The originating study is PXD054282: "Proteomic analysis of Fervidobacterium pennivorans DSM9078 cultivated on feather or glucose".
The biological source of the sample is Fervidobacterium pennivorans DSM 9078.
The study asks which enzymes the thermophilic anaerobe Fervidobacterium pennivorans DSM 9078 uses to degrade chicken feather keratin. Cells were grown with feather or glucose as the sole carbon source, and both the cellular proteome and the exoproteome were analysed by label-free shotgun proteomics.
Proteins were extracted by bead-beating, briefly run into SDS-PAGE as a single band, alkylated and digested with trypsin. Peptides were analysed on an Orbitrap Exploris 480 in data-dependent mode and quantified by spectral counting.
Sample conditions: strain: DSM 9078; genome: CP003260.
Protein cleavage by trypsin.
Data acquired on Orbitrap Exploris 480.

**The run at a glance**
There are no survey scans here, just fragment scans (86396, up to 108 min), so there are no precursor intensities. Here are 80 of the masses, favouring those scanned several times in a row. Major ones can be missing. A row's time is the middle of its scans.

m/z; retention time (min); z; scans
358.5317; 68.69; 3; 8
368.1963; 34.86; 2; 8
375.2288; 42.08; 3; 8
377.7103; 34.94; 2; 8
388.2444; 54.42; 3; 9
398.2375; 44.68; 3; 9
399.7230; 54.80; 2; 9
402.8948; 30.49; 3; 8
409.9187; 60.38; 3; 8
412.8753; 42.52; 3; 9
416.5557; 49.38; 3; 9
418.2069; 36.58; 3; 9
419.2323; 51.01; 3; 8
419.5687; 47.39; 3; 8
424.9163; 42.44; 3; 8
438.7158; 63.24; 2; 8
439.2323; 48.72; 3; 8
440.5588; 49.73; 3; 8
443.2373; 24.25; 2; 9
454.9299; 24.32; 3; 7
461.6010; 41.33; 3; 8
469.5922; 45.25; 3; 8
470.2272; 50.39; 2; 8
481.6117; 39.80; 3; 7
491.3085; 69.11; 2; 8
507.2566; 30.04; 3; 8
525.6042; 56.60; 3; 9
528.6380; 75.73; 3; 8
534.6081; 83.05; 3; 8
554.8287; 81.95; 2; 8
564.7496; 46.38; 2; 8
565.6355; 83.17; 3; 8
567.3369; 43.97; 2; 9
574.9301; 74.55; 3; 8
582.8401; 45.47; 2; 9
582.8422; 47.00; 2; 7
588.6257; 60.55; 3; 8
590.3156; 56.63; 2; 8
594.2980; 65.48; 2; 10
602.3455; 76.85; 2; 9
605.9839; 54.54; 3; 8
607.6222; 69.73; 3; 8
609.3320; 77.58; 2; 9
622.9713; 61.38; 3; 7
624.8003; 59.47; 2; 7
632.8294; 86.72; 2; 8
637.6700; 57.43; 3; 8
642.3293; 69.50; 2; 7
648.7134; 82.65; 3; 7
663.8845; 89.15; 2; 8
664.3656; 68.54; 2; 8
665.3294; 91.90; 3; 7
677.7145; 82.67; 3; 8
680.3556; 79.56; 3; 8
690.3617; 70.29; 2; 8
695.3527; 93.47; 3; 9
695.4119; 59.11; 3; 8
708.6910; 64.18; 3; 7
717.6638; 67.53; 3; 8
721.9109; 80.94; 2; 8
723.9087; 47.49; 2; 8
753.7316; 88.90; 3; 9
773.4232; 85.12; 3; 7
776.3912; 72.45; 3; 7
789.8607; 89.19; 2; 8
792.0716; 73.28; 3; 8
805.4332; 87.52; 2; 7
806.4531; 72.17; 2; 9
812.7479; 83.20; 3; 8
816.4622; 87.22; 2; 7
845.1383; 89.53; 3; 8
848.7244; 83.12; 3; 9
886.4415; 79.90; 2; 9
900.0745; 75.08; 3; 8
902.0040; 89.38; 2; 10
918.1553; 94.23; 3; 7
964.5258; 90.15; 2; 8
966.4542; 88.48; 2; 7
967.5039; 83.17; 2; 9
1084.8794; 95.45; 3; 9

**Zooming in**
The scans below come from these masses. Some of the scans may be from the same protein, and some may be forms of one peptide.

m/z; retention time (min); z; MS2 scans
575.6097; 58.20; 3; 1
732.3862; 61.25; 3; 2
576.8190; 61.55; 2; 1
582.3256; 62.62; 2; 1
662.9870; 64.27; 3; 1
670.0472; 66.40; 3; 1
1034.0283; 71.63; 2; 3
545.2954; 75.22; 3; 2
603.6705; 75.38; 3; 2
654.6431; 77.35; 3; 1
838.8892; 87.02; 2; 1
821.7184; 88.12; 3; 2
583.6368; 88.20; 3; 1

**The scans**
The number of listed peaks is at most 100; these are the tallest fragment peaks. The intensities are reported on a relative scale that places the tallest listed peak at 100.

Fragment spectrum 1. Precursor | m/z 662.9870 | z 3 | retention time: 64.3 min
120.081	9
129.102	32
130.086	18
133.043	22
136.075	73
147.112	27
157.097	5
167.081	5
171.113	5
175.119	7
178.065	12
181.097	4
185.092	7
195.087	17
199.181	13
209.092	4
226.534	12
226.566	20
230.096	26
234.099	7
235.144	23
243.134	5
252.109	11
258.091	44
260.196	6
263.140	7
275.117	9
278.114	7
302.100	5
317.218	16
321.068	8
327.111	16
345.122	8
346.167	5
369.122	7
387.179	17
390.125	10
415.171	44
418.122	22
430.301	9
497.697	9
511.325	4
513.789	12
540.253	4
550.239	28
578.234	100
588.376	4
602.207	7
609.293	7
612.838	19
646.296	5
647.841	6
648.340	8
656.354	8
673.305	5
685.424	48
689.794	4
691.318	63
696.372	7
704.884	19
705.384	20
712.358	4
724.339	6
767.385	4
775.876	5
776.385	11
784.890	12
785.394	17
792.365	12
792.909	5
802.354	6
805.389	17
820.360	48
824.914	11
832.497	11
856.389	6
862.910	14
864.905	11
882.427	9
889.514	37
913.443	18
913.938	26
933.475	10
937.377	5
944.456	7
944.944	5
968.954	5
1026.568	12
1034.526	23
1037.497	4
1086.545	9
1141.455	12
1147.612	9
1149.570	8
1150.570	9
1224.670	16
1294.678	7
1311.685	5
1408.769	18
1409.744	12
Leading candidate: VYDGEEFLTKEQMLER
Confidence: probable
Runners-up: none in contention
Source protein: Lactate dehydrogenase-like oxidoreductase (Ferpe_0663, H9UB98)
Peaks accounted for: immonium F = 120.081 | immonium Y = 136.075 | y1 = 175.119 | a2 = 235.144 | b2 = 263.140 | y10^2+ = 647.841 | y10^2+ M+1 = 648.340 | y11^2+ = 712.358 | y6 = 805.389 | y14^2+ = 862.910 | y7 = 933.475 | y15^2+ = 944.456 | y8 = 1034.526 | y9 = 1147.612 | y10 = 1294.678

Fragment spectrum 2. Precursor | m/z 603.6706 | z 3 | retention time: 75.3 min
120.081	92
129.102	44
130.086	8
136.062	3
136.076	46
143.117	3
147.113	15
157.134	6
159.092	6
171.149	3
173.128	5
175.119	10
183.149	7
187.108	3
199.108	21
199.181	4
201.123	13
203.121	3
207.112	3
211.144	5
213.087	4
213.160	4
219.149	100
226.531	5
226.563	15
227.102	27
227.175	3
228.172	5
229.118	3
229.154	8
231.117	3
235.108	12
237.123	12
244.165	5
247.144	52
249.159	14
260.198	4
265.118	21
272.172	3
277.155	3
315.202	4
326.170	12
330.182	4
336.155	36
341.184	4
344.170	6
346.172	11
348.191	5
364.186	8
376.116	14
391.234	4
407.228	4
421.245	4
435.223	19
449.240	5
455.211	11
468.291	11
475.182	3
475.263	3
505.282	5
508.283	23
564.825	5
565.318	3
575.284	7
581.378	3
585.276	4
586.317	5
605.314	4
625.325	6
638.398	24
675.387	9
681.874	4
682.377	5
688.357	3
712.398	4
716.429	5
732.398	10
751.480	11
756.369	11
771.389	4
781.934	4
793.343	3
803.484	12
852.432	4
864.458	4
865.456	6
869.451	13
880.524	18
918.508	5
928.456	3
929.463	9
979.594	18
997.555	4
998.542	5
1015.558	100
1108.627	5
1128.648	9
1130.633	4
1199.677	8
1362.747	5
Leading candidate: VFVTYAIPDKGINMLK
Confidence: confident
Runners-up: none in contention
Source protein: Lactate dehydrogenase-like oxidoreductase (Ferpe_0663, H9UB98)
Peaks accounted for: immonium F = 120.081 | y1-18 = 129.102 | y1-17 = 130.086 | immonium Y = 136.076 | y1 = 147.113 | internal VT-28 = 173.128 | internal IP-28 = 183.149 | internal VT = 201.123 | internal YA-28 = 207.112 | internal IP = 211.144 | internal PD = 213.087 | a2 = 219.149 | internal YA = 235.108 | internal TY-28 = 237.123 | b2 = 247.144 | y2 = 260.198 | internal TY = 265.118 | internal IPD = 326.170 | internal FVT-18 = 330.182 | internal TYA = 336.155 | internal PDK = 341.184 | internal FVT = 348.191 | internal VTY = 364.186 | y3 = 391.234 | internal VTYA = 435.223 | internal TYAI = 449.240 | y4 = 505.282 | y9^2+ = 508.283 | y10^2+ = 564.825 | y6 = 675.387 | y12^2+ = 681.874 | y12^2+ M+1 = 682.377 | y13^2+ = 732.398 | y14^2+ = 781.934 | y7 = 803.484 | y8 = 918.508 | y9-18 = 997.555 | y9-17 = 998.542 | y9 = 1015.558 | y10 = 1128.648 | y11 = 1199.677 | y12 = 1362.747

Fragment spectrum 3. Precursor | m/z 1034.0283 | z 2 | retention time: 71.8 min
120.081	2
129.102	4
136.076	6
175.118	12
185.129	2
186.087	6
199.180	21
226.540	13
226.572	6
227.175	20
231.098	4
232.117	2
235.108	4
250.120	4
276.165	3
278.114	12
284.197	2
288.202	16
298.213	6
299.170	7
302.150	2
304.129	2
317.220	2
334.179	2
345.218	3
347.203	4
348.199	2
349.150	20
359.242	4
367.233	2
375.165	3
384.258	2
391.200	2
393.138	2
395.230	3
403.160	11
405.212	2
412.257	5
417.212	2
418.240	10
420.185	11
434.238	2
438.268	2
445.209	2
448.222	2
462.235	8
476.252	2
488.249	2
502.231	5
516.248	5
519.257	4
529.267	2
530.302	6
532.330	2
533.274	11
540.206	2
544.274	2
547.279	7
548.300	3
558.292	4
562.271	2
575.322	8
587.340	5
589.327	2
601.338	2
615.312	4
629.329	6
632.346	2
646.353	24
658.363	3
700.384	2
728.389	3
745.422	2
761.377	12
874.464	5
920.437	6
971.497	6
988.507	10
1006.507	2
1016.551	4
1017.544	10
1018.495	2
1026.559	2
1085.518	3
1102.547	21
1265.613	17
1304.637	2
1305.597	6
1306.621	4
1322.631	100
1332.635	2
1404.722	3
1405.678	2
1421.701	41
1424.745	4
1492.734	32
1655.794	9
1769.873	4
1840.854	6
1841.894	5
Leading candidate: IIANYAVGYNNIDVEAATR
Confidence: confident
Runners-up: none in contention
Source protein: Lactate dehydrogenase-like oxidoreductase (Ferpe_0663, H9UB98)
Peaks accounted for: immonium Y = 136.076 | y1 = 175.118 | internal IA = 185.129 | internal AN = 186.087 | a2 = 199.180 | b2 = 227.175 | internal YA = 235.108 | internal NY-28 = 250.120 | y2 = 276.165 | internal NY = 278.114 | b3 = 298.213 | internal IAN = 299.170 | y3 = 347.203 | internal ANY = 349.150 | a4 = 384.258 | internal YAVG = 391.200 | b4-17 = 395.230 | b4 = 412.257 | y4 = 418.240 | internal ANYA = 420.185 | internal IANY = 462.235 | y5-18 = 529.267 | y5 = 547.279 | b5-17 = 558.292 | b5 = 575.322 | b6-17 = 629.329 | b6 = 646.353 | b7-17 = 728.389 | b7 = 745.422 | y7 = 761.377 | y8 = 874.464 | y9 = 988.507 | y10-17 = 1085.518 | y10 = 1102.547 | y11 = 1265.613 | y12-18 = 1304.637 | y12-17 = 1305.597 | y12 = 1322.631 | b13 = 1421.701 | y14 = 1492.734 | y15 = 1655.794 | y17 = 1840.854

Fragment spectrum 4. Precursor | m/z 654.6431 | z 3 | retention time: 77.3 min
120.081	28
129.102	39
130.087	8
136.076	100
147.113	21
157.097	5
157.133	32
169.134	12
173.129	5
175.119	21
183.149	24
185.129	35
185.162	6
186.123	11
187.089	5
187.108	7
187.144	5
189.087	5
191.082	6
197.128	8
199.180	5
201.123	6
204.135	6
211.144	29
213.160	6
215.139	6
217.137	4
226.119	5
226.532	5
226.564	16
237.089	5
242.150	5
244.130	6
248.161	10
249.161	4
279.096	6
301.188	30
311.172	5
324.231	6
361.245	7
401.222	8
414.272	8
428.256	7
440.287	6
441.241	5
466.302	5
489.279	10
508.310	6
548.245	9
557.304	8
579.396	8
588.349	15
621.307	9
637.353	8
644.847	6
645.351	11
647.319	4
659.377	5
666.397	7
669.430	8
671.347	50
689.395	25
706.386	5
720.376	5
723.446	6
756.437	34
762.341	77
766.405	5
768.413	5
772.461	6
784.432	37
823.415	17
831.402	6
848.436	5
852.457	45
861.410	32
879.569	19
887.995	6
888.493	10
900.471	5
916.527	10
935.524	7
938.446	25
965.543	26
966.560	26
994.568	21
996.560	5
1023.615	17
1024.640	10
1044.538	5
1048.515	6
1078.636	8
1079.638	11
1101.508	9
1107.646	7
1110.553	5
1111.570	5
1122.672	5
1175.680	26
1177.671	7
Leading candidate: ERFDVDVYDGEEFLTK
Confidence: confident
Runners-up: none in contention
Source protein: Lactate dehydrogenase-like oxidoreductase (Ferpe_0663, H9UB98)
Peaks accounted for: immonium F = 120.081 | y1-18 = 129.102 | y1-17 = 130.087 | immonium Y = 136.076 | y1 = 147.113 | y2 = 248.161 | y3 = 361.245 | y4 = 508.310 | b4 = 548.245 | y5 = 637.353 | b5 = 647.319 | b6 = 762.341 | y6 = 766.405 | y7 = 823.415 | b7 = 861.410 | y8 = 938.446 | y9 = 1101.508
Likely interfering peptide: ALVGSPIGVVLPGK (2+), giving b2 = 185.129 | y2 = 204.135 | y3 = 301.188 | y4 = 414.272 | y7 = 669.430 | y9 = 879.569 | y11 = 1023.615

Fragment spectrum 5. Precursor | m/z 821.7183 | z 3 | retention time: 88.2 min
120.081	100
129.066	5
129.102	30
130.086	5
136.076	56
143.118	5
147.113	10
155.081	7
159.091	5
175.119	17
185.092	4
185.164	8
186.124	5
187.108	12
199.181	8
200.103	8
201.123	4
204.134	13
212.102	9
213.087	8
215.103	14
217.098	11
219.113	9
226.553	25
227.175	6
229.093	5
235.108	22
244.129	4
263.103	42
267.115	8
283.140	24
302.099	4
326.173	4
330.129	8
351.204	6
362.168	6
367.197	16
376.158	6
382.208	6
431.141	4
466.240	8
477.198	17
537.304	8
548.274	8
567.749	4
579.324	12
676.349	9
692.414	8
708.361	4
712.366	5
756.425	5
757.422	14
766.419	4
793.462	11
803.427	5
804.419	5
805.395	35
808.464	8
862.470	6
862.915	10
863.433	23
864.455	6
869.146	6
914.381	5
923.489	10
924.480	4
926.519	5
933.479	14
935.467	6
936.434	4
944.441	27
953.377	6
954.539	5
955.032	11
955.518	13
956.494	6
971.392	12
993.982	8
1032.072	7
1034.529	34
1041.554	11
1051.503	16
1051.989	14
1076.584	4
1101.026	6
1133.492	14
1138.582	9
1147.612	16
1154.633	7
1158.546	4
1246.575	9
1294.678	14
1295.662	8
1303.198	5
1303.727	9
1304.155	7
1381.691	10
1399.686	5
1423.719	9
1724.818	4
Relative to scan 1, the neutral mass is about 476.19 Da heavier. Shared peaks include that scan's y6, y7, y8, y9, y10, y11^2+, y14^2+ and y15^2+.
Leading candidate: FDVDVYDGEEFLTKEQMLER
Confidence: confident
Runners-up: none in contention
Source protein: Lactate dehydrogenase-like oxidoreductase (Ferpe_0663, H9UB98)
Peaks accounted for: immonium F = 120.081 | immonium Y = 136.076 | y1 = 175.119 | internal DV-28 = 187.108 | internal DV = 215.103 | a2 = 235.108 | b2 = 263.103 | internal DGE = 302.099 | internal DVD = 330.129 | b3 = 362.168 | internal DGEE = 431.141 | b4 = 477.198 | y5 = 676.349 | y11^2+ = 712.366 | y6 = 805.395 | y14^2+ = 862.915 | y7 = 933.479 | y15^2+ = 944.441 | y16^2+ = 993.982 | y8 = 1034.529 | y17^2+ = 1051.503 | y18^2+ = 1101.026 | y9 = 1147.612 | y19^2+ = 1158.546 | y10 = 1294.678 | y11 = 1423.719 | y14 = 1724.818

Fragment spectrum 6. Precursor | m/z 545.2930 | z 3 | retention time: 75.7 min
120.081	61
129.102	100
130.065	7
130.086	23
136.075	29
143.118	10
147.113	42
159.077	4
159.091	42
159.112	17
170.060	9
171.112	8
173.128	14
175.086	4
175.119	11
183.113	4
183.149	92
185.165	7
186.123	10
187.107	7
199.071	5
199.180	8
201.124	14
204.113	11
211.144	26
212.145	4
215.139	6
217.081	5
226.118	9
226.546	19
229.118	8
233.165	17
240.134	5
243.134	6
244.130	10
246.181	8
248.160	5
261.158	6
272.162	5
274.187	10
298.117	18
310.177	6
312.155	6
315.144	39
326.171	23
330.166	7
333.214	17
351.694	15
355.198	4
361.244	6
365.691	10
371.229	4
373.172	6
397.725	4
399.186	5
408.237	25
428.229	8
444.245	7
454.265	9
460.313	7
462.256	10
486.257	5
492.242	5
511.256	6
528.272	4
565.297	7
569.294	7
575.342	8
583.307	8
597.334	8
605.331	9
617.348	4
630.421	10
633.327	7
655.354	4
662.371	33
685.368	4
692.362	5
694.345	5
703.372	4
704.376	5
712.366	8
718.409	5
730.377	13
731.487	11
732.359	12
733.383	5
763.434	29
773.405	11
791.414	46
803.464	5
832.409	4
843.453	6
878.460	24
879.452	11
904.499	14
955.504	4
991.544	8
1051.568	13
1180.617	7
Leading candidate: PIDKEFIESLESVK
Confidence: confident
Runners-up: none in contention
Source protein: Lactate dehydrogenase-like oxidoreductase (Ferpe_0663, H9UB98)
Peaks accounted for: immonium F = 120.081 | y1-18 = 129.102 | y1-17 = 130.086 | y1 = 147.113 | a2 = 183.149 | b2 = 211.144 | b2 M+1 = 212.145 | y2 = 246.181 | internal IES-18 = 312.155 | b3 = 326.171 | internal IES = 330.166 | y3 = 333.214 | b6^2+ = 365.691 | internal DKE = 373.172 | y4-18 = 444.245 | b4 = 454.265 | y4 = 462.256 | internal IDKE = 486.257 | b5-18 = 565.297 | y5 = 575.342 | b5 = 583.307 | y6 = 662.371 | y12^2+ = 712.366 | b6 = 730.377 | y7-18 = 773.405 | y7 = 791.414 | b7 = 843.453 | y8 = 904.499 | y9 = 1051.568 | y10 = 1180.617

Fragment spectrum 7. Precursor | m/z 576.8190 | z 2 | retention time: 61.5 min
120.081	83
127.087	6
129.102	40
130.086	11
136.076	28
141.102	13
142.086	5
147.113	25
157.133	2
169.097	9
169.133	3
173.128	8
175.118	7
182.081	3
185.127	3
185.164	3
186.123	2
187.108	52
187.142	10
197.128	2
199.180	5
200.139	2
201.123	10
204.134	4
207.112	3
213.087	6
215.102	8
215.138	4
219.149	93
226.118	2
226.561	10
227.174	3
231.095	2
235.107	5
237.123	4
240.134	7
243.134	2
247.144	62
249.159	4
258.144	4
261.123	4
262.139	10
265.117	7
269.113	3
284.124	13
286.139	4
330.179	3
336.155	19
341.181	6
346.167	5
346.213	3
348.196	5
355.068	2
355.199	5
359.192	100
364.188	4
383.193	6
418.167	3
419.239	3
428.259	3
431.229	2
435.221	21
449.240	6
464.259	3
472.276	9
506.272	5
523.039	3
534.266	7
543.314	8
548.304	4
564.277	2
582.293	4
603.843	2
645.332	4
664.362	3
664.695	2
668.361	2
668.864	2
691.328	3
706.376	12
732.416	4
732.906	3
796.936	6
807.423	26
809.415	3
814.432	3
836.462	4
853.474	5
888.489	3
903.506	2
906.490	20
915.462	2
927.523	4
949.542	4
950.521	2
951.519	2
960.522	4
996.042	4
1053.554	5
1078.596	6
Against scan 2, the neutral mass is about 656.37 Da lighter. The peaks in common include scan 2's b2 and y1. Shifted by that mass: that scan's y8 to 262.139 (y2 here), y9 to 359.192 (y3 here), y10 to 472.276 (y4 here), y11 to 543.314 (y5 here), y12 to 706.376 (y6 here).
Leading candidate: VFVTYAIPDK
Confidence: confident
Runners-up: none in contention
Source protein: Lactate dehydrogenase-like oxidoreductase (Ferpe_0663, H9UB98)
Peaks accounted for: immonium F = 120.081 | y1-18 = 129.102 | y1-17 = 130.086 | immonium Y = 136.076 | y1 = 147.113 | internal AI-28 = 157.133 | internal VT-28 = 173.128 | internal AI = 185.127 | internal VT = 201.123 | internal YA-28 = 207.112 | internal PD = 213.087 | a2 = 219.149 | internal YA = 235.107 | internal TY-28 = 237.123 | b2 = 247.144 | y2 = 262.139 | internal TY = 265.117 | internal TYA = 336.155 | y3-18 = 341.181 | b3 = 346.213 | y3 = 359.192 | internal VTY = 364.188 | internal VTYA = 435.221 | internal TYAI = 449.240 | y4 = 472.276 | y5 = 543.314 | y6 = 706.376 | y7 = 807.423 | y8-18 = 888.489 | y8 = 906.490 | y9 = 1053.554

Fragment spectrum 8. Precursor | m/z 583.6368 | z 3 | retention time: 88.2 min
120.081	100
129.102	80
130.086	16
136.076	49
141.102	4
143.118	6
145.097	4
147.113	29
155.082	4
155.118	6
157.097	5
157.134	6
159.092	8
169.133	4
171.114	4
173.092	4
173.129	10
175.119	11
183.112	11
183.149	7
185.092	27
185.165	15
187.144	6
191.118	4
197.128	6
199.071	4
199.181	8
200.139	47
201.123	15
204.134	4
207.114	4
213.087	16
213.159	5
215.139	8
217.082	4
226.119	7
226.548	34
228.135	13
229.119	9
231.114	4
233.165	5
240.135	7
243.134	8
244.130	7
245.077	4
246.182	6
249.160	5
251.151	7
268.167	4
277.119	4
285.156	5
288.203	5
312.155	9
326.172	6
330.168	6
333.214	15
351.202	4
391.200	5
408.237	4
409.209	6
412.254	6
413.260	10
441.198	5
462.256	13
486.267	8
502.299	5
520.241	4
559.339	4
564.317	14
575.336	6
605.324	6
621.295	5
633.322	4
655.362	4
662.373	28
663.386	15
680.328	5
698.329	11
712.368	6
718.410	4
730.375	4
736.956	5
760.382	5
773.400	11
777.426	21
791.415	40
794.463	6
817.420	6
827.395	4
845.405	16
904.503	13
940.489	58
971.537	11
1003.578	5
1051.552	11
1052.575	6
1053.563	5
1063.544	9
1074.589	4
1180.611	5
Compared with scan 6, the neutral mass is about 115.03 Da heavier. The peaks in common include that scan's y3, y4, y5, y6, y7, y8, y10 and y12^2+. Shifted by that mass: scan 6's b2 to 326.172 (b3 here), b3 to 441.198 (b4 here), b5 to 698.329 (b6 here), b6 to 845.405 (b7 here).
Leading candidate: DPIDKEFIESLESVK
Confidence: confident
Runners-up: none in contention
Source protein: Lactate dehydrogenase-like oxidoreductase (Ferpe_0663, H9UB98)
Peaks accounted for: immonium F = 120.081 | y1-18 = 129.102 | y1-17 = 130.086 | y1 = 147.113 | a2 = 185.092 | b2 = 213.087 | y2 = 246.182 | internal IES-18 = 312.155 | b3 = 326.172 | internal IES = 330.168 | y3 = 333.214 | b4 = 441.198 | y4 = 462.256 | internal DKEF = 520.241 | y5 = 575.336 | y6 = 662.373 | b6-18 = 680.328 | b6 = 698.329 | y12^2+ = 712.368 | internal PIDKEF = 730.375 | y7-18 = 773.400 | y7 = 791.415 | b7-18 = 827.395 | b7 = 845.405 | y8 = 904.503 | y10 = 1180.611

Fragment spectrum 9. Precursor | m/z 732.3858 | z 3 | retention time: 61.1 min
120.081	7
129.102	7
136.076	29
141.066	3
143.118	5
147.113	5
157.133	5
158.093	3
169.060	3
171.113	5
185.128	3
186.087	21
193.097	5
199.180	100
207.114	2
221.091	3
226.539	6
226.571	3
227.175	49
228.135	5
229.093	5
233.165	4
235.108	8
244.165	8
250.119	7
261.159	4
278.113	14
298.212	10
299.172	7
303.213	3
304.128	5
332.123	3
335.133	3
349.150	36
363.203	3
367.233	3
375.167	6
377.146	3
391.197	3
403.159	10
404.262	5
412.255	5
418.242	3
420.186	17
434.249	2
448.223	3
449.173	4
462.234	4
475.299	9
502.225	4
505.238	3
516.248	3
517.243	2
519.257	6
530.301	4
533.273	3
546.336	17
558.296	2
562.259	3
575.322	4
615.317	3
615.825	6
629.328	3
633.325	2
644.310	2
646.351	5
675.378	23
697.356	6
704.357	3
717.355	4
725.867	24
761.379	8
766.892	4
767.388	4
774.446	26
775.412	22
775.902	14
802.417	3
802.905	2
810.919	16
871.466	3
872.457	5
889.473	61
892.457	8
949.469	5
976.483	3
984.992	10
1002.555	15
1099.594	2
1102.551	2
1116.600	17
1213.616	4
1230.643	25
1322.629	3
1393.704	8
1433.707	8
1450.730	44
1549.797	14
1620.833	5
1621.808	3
Against scan 3, this peptide measures about 128.09 Da heavier. The peaks in common include that scan's b2, b3, b4, b5 and b6. Shifted by that mass: that scan's y1 to 303.213 (y2 here), y2 to 404.262 (y3 here), y3 to 475.299 (y4 here), y4 to 546.336 (y5 here), y5 to 675.378 (y6 here).
Leading candidate: IIANYAVGYNNIDVEAATRK
Confidence: confident
Runners-up: none in contention
Source protein: Lactate dehydrogenase-like oxidoreductase (Ferpe_0663, H9UB98)
Peaks accounted for: y1-18 = 129.102 | immonium Y = 136.076 | internal AV-28 = 143.118 | y1 = 147.113 | internal IA-28 = 157.133 | internal AN-28 = 158.093 | internal AV = 171.113 | internal IA = 185.128 | internal AN = 186.087 | internal GY-28 = 193.097 | a2 = 199.180 | internal YA-28 = 207.114 | internal GY = 221.091 | b2 = 227.175 | internal NI = 228.135 | internal NN = 229.093 | internal YA = 235.108 | internal NY-28 = 250.119 | internal NY = 278.113 | b3 = 298.212 | internal IAN = 299.172 | y2 = 303.213 | internal GYN = 335.133 | internal ANY = 349.150 | internal YAVG = 391.197 | y3 = 404.262 | b4 = 412.255 | internal ANYA = 420.186 | internal IANY = 462.234 | y4 = 475.299 | internal YNNI = 505.238 | y5 = 546.336 | b5-17 = 558.296 | b5 = 575.322 | y11^2+ = 615.825 | b6-17 = 629.328 | b6 = 646.351 | y6 = 675.378 | y12^2+ = 697.356 | y13-17^2+ = 717.355 | y13^2+ = 725.867 | y14-17^2+ = 766.892 | y14-17^2+ M+1 = 767.388 | y7 = 774.446 | y15^2+ = 810.919 | y8-18 = 871.466 | y8 = 889.473 | y16^2+ = 892.457 | y17^2+ = 949.469 | y18-17^2+ = 976.483 | y18^2+ = 984.992 | y9 = 1002.555 | y10 = 1116.600 | y11-17 = 1213.616 | y11 = 1230.643 | y12 = 1393.704 | y13-17 = 1433.707 | y13 = 1450.730 | y14 = 1549.797 | y15 = 1620.833

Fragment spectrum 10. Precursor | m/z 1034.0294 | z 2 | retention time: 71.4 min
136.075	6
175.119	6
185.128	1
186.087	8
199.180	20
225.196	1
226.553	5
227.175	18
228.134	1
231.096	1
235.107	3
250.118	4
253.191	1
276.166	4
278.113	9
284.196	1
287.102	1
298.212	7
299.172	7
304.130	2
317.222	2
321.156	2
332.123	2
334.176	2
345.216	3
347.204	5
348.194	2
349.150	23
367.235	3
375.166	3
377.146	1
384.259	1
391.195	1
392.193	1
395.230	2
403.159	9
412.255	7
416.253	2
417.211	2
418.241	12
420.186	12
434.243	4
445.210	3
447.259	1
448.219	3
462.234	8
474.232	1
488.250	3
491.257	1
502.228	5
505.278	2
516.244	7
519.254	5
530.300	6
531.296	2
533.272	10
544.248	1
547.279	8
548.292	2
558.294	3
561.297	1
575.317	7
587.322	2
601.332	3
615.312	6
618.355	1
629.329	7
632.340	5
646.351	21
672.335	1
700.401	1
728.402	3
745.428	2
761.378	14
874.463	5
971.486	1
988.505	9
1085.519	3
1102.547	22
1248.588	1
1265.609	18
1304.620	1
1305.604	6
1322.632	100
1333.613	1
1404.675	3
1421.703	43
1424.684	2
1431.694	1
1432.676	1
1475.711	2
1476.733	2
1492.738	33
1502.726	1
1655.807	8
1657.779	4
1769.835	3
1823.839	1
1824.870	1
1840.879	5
Same precursor as scan 3 and at about the same time. Recurring here: scan 3's y8, y9, y10, y11, y12, y14, y15 and y17.
Leading candidate: IIANYAVGYNNIDVEAATR
Confidence: confident
Runners-up: none in contention
Source protein: Lactate dehydrogenase-like oxidoreductase (Ferpe_0663, H9UB98)
Peaks accounted for: immonium Y = 136.075 | y1 = 175.119 | internal IA = 185.128 | internal AN = 186.087 | a2 = 199.180 | b2 = 227.175 | internal NI = 228.134 | internal YA = 235.107 | internal NY-28 = 250.118 | y2 = 276.166 | internal NY = 278.113 | b3 = 298.212 | internal IAN = 299.172 | internal YAV = 334.176 | y3 = 347.204 | internal ANY = 349.150 | a4 = 384.259 | internal YAVG = 391.195 | b4-17 = 395.230 | b4 = 412.255 | y4 = 418.241 | internal ANYA = 420.186 | internal NYAV = 448.219 | internal IANY = 462.234 | y5 = 547.279 | b5-17 = 558.294 | b5 = 575.317 | b6-17 = 629.329 | b6 = 646.351 | b7-17 = 728.402 | b7 = 745.428 | y7 = 761.378 | y8 = 874.463 | y9-17 = 971.486 | y9 = 988.505 | y10-17 = 1085.519 | y10 = 1102.547 | y11-17 = 1248.588 | y11 = 1265.609 | y12-18 = 1304.620 | y12-17 = 1305.604 | y12 = 1322.632 | b13-17 = 1404.675 | b13 = 1421.703 | y14-17 = 1475.711 | y14 = 1492.738 | y15 = 1655.807 | y16 = 1769.835 | y17-17 = 1823.839 | y17 = 1840.879

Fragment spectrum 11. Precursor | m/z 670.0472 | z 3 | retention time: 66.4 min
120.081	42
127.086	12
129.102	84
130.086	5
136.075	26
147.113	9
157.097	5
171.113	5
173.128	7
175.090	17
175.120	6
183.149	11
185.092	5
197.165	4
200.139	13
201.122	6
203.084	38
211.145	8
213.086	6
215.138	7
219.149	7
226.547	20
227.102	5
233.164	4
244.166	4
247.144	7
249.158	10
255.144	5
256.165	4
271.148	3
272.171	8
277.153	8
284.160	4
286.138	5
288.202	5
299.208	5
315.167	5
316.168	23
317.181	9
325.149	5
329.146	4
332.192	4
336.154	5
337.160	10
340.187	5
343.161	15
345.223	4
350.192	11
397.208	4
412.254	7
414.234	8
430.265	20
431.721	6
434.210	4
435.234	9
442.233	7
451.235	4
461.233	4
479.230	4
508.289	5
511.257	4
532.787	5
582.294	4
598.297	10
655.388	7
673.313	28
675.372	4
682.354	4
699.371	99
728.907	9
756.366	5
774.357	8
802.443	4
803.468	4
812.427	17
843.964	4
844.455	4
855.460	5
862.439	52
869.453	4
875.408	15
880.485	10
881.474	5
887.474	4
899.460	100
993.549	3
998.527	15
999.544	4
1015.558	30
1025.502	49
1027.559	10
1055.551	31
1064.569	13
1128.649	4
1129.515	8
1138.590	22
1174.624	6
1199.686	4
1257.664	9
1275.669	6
Compared with scan 2, this peptide measures about 199.13 Da heavier. The peaks in common include scan 2's y1, y7, y9, y9^2+, y10 and y11.
Leading candidate: AKVFVTYAIPDKGINMLK
Confidence: probable
Runners-up: none in contention
Source protein: Lactate dehydrogenase-like oxidoreductase (Ferpe_0663, H9UB98)
Peaks accounted for: immonium F = 120.081 | y1-18 = 129.102 | y1-17 = 130.086 | immonium Y = 136.075 | y1 = 147.113 | b2 = 200.139 | b3 = 299.208 | y8-17^2+ = 451.235 | y9^2+ = 508.289 | y7 = 803.468 | y15^2+ = 855.460 | b8 = 880.485 | y9-17 = 998.527 | y9 = 1015.558 | y10 = 1128.649 | y11 = 1199.686
Likely interfering peptide: AMLYYPQELGR (2+), giving y1 = 175.120 | b2 = 203.084 | b3 = 316.168 | y3 = 345.223 | b4 = 479.230 | y7 = 862.439 | y8 = 1025.502 | y9 = 1138.590

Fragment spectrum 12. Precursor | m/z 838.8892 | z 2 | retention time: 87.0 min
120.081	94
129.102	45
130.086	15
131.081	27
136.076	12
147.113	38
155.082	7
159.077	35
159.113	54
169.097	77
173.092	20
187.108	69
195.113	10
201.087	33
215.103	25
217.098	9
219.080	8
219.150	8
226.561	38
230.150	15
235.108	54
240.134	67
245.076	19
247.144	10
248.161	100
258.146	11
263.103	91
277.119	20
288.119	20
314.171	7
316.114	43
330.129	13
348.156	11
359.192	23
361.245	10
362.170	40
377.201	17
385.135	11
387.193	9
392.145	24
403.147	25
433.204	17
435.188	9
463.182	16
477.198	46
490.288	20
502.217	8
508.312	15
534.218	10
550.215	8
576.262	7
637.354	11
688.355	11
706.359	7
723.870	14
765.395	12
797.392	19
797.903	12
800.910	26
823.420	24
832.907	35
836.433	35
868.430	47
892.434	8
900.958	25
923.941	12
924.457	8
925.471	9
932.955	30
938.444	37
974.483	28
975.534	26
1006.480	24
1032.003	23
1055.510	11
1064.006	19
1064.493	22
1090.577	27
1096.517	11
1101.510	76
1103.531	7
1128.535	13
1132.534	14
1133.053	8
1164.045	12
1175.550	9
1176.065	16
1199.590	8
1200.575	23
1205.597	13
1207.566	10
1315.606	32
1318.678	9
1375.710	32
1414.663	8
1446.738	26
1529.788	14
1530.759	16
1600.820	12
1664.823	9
Relative to scan 4, this peptide measures about 285.14 Da lighter. Recurring here: that scan's y1, y2, y3, y4, y5, y7, y8 and y9. Moved by the same mass: that scan's b4 to 263.103 (b2 here), b5 to 362.170 (b3 here), b6 to 477.198 (b4 here), b7 to 576.262 (b5 here).
Leading candidate: FDVDVYDGEEFLTK
Confidence: confident
Runners-up: none in contention
Source protein: Lactate dehydrogenase-like oxidoreductase (Ferpe_0663, H9UB98)
Peaks accounted for: immonium F = 120.081 | y1-18 = 129.102 | y1-17 = 130.086 | immonium Y = 136.076 | y1 = 147.113 | y2-18 = 230.150 | a2 = 235.108 | y2 = 248.161 | b2 = 263.103 | internal VDV = 314.171 | internal GEE = 316.114 | internal DVD = 330.129 | y3 = 361.245 | b3 = 362.170 | internal VYDG = 435.188 | internal GEEF = 463.182 | b4 = 477.198 | y4 = 508.312 | b5 = 576.262 | y5 = 637.354 | y7 = 823.420 | y8 = 938.444 | y9 = 1101.510 | y10 = 1200.575 | y11 = 1315.606 | y12 = 1414.663
Likely interfering peptide: VSAEDFEAAM[Oxidation]AGLDDRLSELETK (3+), giving b2 = 187.108 | b3 = 258.146 | y3 = 377.201 | y4 = 490.288 | b5 = 502.217 | y6 = 706.359 | y9 = 1090.577 | y10 = 1205.597 | y11 = 1318.678 | y12 = 1375.710 | y13 = 1446.738 | y15 = 1664.823

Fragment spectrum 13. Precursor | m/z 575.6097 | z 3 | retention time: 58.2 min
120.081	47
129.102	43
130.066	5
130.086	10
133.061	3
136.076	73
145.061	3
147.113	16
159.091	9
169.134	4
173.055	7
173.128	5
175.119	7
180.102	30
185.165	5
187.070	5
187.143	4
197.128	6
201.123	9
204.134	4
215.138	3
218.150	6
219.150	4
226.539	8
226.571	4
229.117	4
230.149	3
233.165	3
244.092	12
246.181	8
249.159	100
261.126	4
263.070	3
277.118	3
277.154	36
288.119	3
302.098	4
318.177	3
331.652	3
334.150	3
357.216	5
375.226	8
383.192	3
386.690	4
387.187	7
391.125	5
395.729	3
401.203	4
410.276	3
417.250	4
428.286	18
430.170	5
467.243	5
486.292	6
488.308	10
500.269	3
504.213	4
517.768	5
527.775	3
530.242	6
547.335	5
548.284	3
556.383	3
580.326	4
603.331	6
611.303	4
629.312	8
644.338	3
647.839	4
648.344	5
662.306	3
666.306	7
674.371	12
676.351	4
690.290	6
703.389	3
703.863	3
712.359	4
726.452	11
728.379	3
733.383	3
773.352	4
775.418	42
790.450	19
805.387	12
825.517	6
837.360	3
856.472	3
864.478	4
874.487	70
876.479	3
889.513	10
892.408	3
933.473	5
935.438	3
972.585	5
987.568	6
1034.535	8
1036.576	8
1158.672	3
Relative to scan 1, this peptide measures about 262.13 Da lighter. Recurring here: that scan's y1, y6, y7, y8, y10^2+ and y11^2+.
Leading candidate: DGEEFLTKEQMLER
Confidence: probable
Runners-up: none in contention
Source protein: Lactate dehydrogenase-like oxidoreductase (Ferpe_0663, H9UB98)
Peaks accounted for: immonium F = 120.081 | a2 = 145.061 | b2 = 173.055 | y1 = 175.119 | b3 = 302.098 | y3 = 417.250 | y7^2+ = 467.243 | y8^2+ = 517.768 | y4 = 548.284 | y10^2+ = 647.839 | y10^2+ M+1 = 648.344 | y5 = 676.351 | y11^2+ = 712.359 | y6 = 805.387 | y7 = 933.473 | y8 = 1034.535

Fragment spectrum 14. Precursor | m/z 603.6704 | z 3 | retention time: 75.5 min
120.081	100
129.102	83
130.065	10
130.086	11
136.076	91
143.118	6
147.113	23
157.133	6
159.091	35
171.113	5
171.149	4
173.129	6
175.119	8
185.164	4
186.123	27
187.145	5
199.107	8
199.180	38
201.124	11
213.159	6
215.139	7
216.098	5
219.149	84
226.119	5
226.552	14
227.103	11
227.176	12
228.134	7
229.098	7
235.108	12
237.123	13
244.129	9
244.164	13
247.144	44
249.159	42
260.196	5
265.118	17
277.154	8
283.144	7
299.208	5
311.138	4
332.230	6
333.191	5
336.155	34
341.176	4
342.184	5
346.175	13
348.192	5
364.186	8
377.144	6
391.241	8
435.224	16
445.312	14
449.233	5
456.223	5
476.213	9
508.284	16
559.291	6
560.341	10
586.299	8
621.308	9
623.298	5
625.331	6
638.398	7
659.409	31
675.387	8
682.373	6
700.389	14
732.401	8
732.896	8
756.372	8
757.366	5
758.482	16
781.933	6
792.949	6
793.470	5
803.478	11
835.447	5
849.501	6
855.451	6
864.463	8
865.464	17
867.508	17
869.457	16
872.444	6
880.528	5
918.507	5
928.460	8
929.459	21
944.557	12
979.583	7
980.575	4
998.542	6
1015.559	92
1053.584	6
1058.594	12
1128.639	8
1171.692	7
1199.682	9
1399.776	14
The same precursor as scan 2 and at about the same time. Recurring here: scan 2's y7, y8, y9, y9^2+, y10, y11, y13^2+ and y14^2+.
Leading candidate: VFVTYAIPDKGINMLK
Confidence: confident
Runners-up: none in contention
Source protein: Lactate dehydrogenase-like oxidoreductase (Ferpe_0663, H9UB98)
Peaks accounted for: immonium F = 120.081 | y1-18 = 129.102 | y1-17 = 130.086 | immonium Y = 136.076 | y1 = 147.113 | a2 = 219.149 | b2 = 247.144 | y2 = 260.196 | internal KGI = 299.208 | internal TYA = 336.155 | internal VTY-18 = 346.175 | internal FVT = 348.192 | internal VTY = 364.186 | y3 = 391.241 | internal VTYA = 435.224 | y9^2+ = 508.284 | internal PDKGIN = 625.331 | y6 = 675.387 | y13^2+ = 732.401 | y13^2+ M+1 = 732.896 | y14^2+ = 781.933 | y7 = 803.478 | y8 = 918.507 | y9 = 1015.559 | y10 = 1128.639 | y11 = 1199.682
Likely interfering peptide: ILGKPMINWVVDLGKK (3+), giving b2 = 227.176 | y3 = 332.230 | y4 = 445.312 | y5 = 560.341 | y6 = 659.409 | b8 = 867.508 | y8 = 944.557 | b9 = 1053.584 | y9 = 1058.594 | y12 = 1399.776

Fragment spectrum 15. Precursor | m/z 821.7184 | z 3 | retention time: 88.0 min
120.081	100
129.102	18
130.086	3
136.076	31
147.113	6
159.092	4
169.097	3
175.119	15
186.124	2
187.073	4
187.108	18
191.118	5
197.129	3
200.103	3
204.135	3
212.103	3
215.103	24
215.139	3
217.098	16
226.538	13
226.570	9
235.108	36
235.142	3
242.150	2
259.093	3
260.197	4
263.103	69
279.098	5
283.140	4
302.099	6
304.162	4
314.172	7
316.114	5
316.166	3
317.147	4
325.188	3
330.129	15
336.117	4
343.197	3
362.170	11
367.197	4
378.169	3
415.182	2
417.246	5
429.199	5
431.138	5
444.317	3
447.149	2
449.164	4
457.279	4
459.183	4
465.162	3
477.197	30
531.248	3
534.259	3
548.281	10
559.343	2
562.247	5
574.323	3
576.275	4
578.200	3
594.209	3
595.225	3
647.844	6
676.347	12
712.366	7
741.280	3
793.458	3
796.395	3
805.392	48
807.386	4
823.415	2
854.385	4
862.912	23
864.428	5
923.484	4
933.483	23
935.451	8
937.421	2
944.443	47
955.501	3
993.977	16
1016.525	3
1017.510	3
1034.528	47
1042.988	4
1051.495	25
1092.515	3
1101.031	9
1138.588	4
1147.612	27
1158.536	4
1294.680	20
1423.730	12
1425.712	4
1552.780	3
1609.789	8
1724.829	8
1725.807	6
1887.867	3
The same precursor as scan 5 and at about the same time. Shared peaks include that scan's y11^2+, y14, y14^2+, y15^2+, y16^2+, y17^2+, y18^2+ and y19^2+.
Leading candidate: FDVDVYDGEEFLTKEQMLER
Confidence: confident
Runners-up: none in contention
Source protein: Lactate dehydrogenase-like oxidoreductase (Ferpe_0663, H9UB98)
Peaks accounted for: immonium F = 120.081 | immonium Y = 136.076 | y1 = 175.119 | internal GE = 187.073 | internal DV-28 = 187.108 | internal LT-18 = 197.129 | internal DV = 215.103 | internal LT = 215.139 | a2 = 235.108 | internal EE = 259.093 | b2 = 263.103 | internal YD = 279.098 | internal DGE = 302.099 | y2 = 304.162 | internal VDV = 314.172 | internal GEE = 316.114 | internal DVD = 330.129 | internal YDG = 336.117 | b3 = 362.170 | internal DVY = 378.169 | y3 = 417.246 | internal DVDV = 429.199 | internal DGEE = 431.138 | b4-18 = 459.183 | internal YDGE = 465.162 | b4 = 477.197 | y4 = 548.281 | y10^2+ = 647.844 | y5 = 676.347 | y11^2+ = 712.366 | y13-18^2+ = 796.395 | y6 = 805.392 | y14^2+ = 862.912 | y7 = 933.483 | y15^2+ = 944.443 | y16^2+ = 993.977 | y8-18 = 1016.525 | y8-17 = 1017.510 | y8 = 1034.528 | y17-17^2+ = 1042.988 | y17^2+ = 1051.495 | y18-17^2+ = 1092.515 | y18^2+ = 1101.031 | y9 = 1147.612 | y19^2+ = 1158.536 | y10 = 1294.680 | y11 = 1423.730 | y12 = 1552.780 | y13 = 1609.789 | y14 = 1724.829 | y15 = 1887.867

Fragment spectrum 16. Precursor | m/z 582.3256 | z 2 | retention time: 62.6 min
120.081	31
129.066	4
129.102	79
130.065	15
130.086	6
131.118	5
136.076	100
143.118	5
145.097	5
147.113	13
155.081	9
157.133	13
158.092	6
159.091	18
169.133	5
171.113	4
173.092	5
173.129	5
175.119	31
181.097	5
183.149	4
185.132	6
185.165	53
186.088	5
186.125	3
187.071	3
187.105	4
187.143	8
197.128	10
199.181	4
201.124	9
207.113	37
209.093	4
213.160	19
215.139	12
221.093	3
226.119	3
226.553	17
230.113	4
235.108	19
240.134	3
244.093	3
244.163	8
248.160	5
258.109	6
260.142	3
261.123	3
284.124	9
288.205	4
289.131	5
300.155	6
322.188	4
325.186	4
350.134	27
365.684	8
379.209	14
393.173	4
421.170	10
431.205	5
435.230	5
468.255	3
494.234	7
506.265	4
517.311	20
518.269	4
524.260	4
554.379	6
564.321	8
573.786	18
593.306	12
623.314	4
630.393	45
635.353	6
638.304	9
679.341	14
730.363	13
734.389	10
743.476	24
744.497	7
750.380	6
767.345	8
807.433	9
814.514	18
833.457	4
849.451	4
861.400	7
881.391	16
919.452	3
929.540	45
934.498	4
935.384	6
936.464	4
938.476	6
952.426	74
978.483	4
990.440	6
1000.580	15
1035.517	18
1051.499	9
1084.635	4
Leading candidate: YADAIITQLR
Confidence: confident
Runners-up: none in contention
Source protein: Lactate dehydrogenase-like oxidoreductase (Ferpe_0663, H9UB98)
Peaks accounted for: immonium Y = 136.076 | y1-17 = 158.092 | y1 = 175.119 | a2 = 207.113 | b2 = 235.108 | internal ADA = 258.109 | y2 = 288.205 | internal DAI = 300.155 | b3 = 350.134 | a4 = 393.173 | b4 = 421.170 | y4 = 517.311 | y5 = 630.393 | y6 = 743.476 | y7 = 814.514 | y8 = 929.540 | y9 = 1000.580

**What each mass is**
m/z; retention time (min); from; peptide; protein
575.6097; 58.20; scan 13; DGEEFLTKEQMLER; Lactate dehydrogenase-like oxidoreductase (H9UB98)
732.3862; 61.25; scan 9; IIANYAVGYNNIDVEAATRK; Lactate dehydrogenase-like oxidoreductase (H9UB98)
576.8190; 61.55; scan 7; VFVTYAIPDK; Lactate dehydrogenase-like oxidoreductase (H9UB98)
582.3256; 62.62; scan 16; YADAIITQLR; Lactate dehydrogenase-like oxidoreductase (H9UB98)
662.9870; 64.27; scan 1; VYDGEEFLTKEQMLER; Lactate dehydrogenase-like oxidoreductase (H9UB98)
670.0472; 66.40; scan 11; AKVFVTYAIPDKGINMLK; Lactate dehydrogenase-like oxidoreductase (H9UB98)
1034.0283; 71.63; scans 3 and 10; IIANYAVGYNNIDVEAATR; Lactate dehydrogenase-like oxidoreductase (H9UB98)
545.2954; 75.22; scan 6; PIDKEFIESLESVK; Lactate dehydrogenase-like oxidoreductase (H9UB98)
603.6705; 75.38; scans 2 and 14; VFVTYAIPDKGINMLK; Lactate dehydrogenase-like oxidoreductase (H9UB98)
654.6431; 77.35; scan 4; ERFDVDVYDGEEFLTK; Lactate dehydrogenase-like oxidoreductase (H9UB98)
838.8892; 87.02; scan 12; FDVDVYDGEEFLTK; Lactate dehydrogenase-like oxidoreductase (H9UB98)
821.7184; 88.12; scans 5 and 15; FDVDVYDGEEFLTKEQMLER; Lactate dehydrogenase-like oxidoreductase (H9UB98)
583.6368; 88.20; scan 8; DPIDKEFIESLESVK; Lactate dehydrogenase-like oxidoreductase (H9UB98)

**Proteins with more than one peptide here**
- Scans 1, 2, 3, 4, 5, 6, 7, 8, 9, 10, 11, 12, 13, 14, 15 and 16: 13 peptides of Lactate dehydrogenase-like oxidoreductase (Ferpe_0663, H9UB98). These scans cover residues 6-45 and 48-92 of its 331 residues.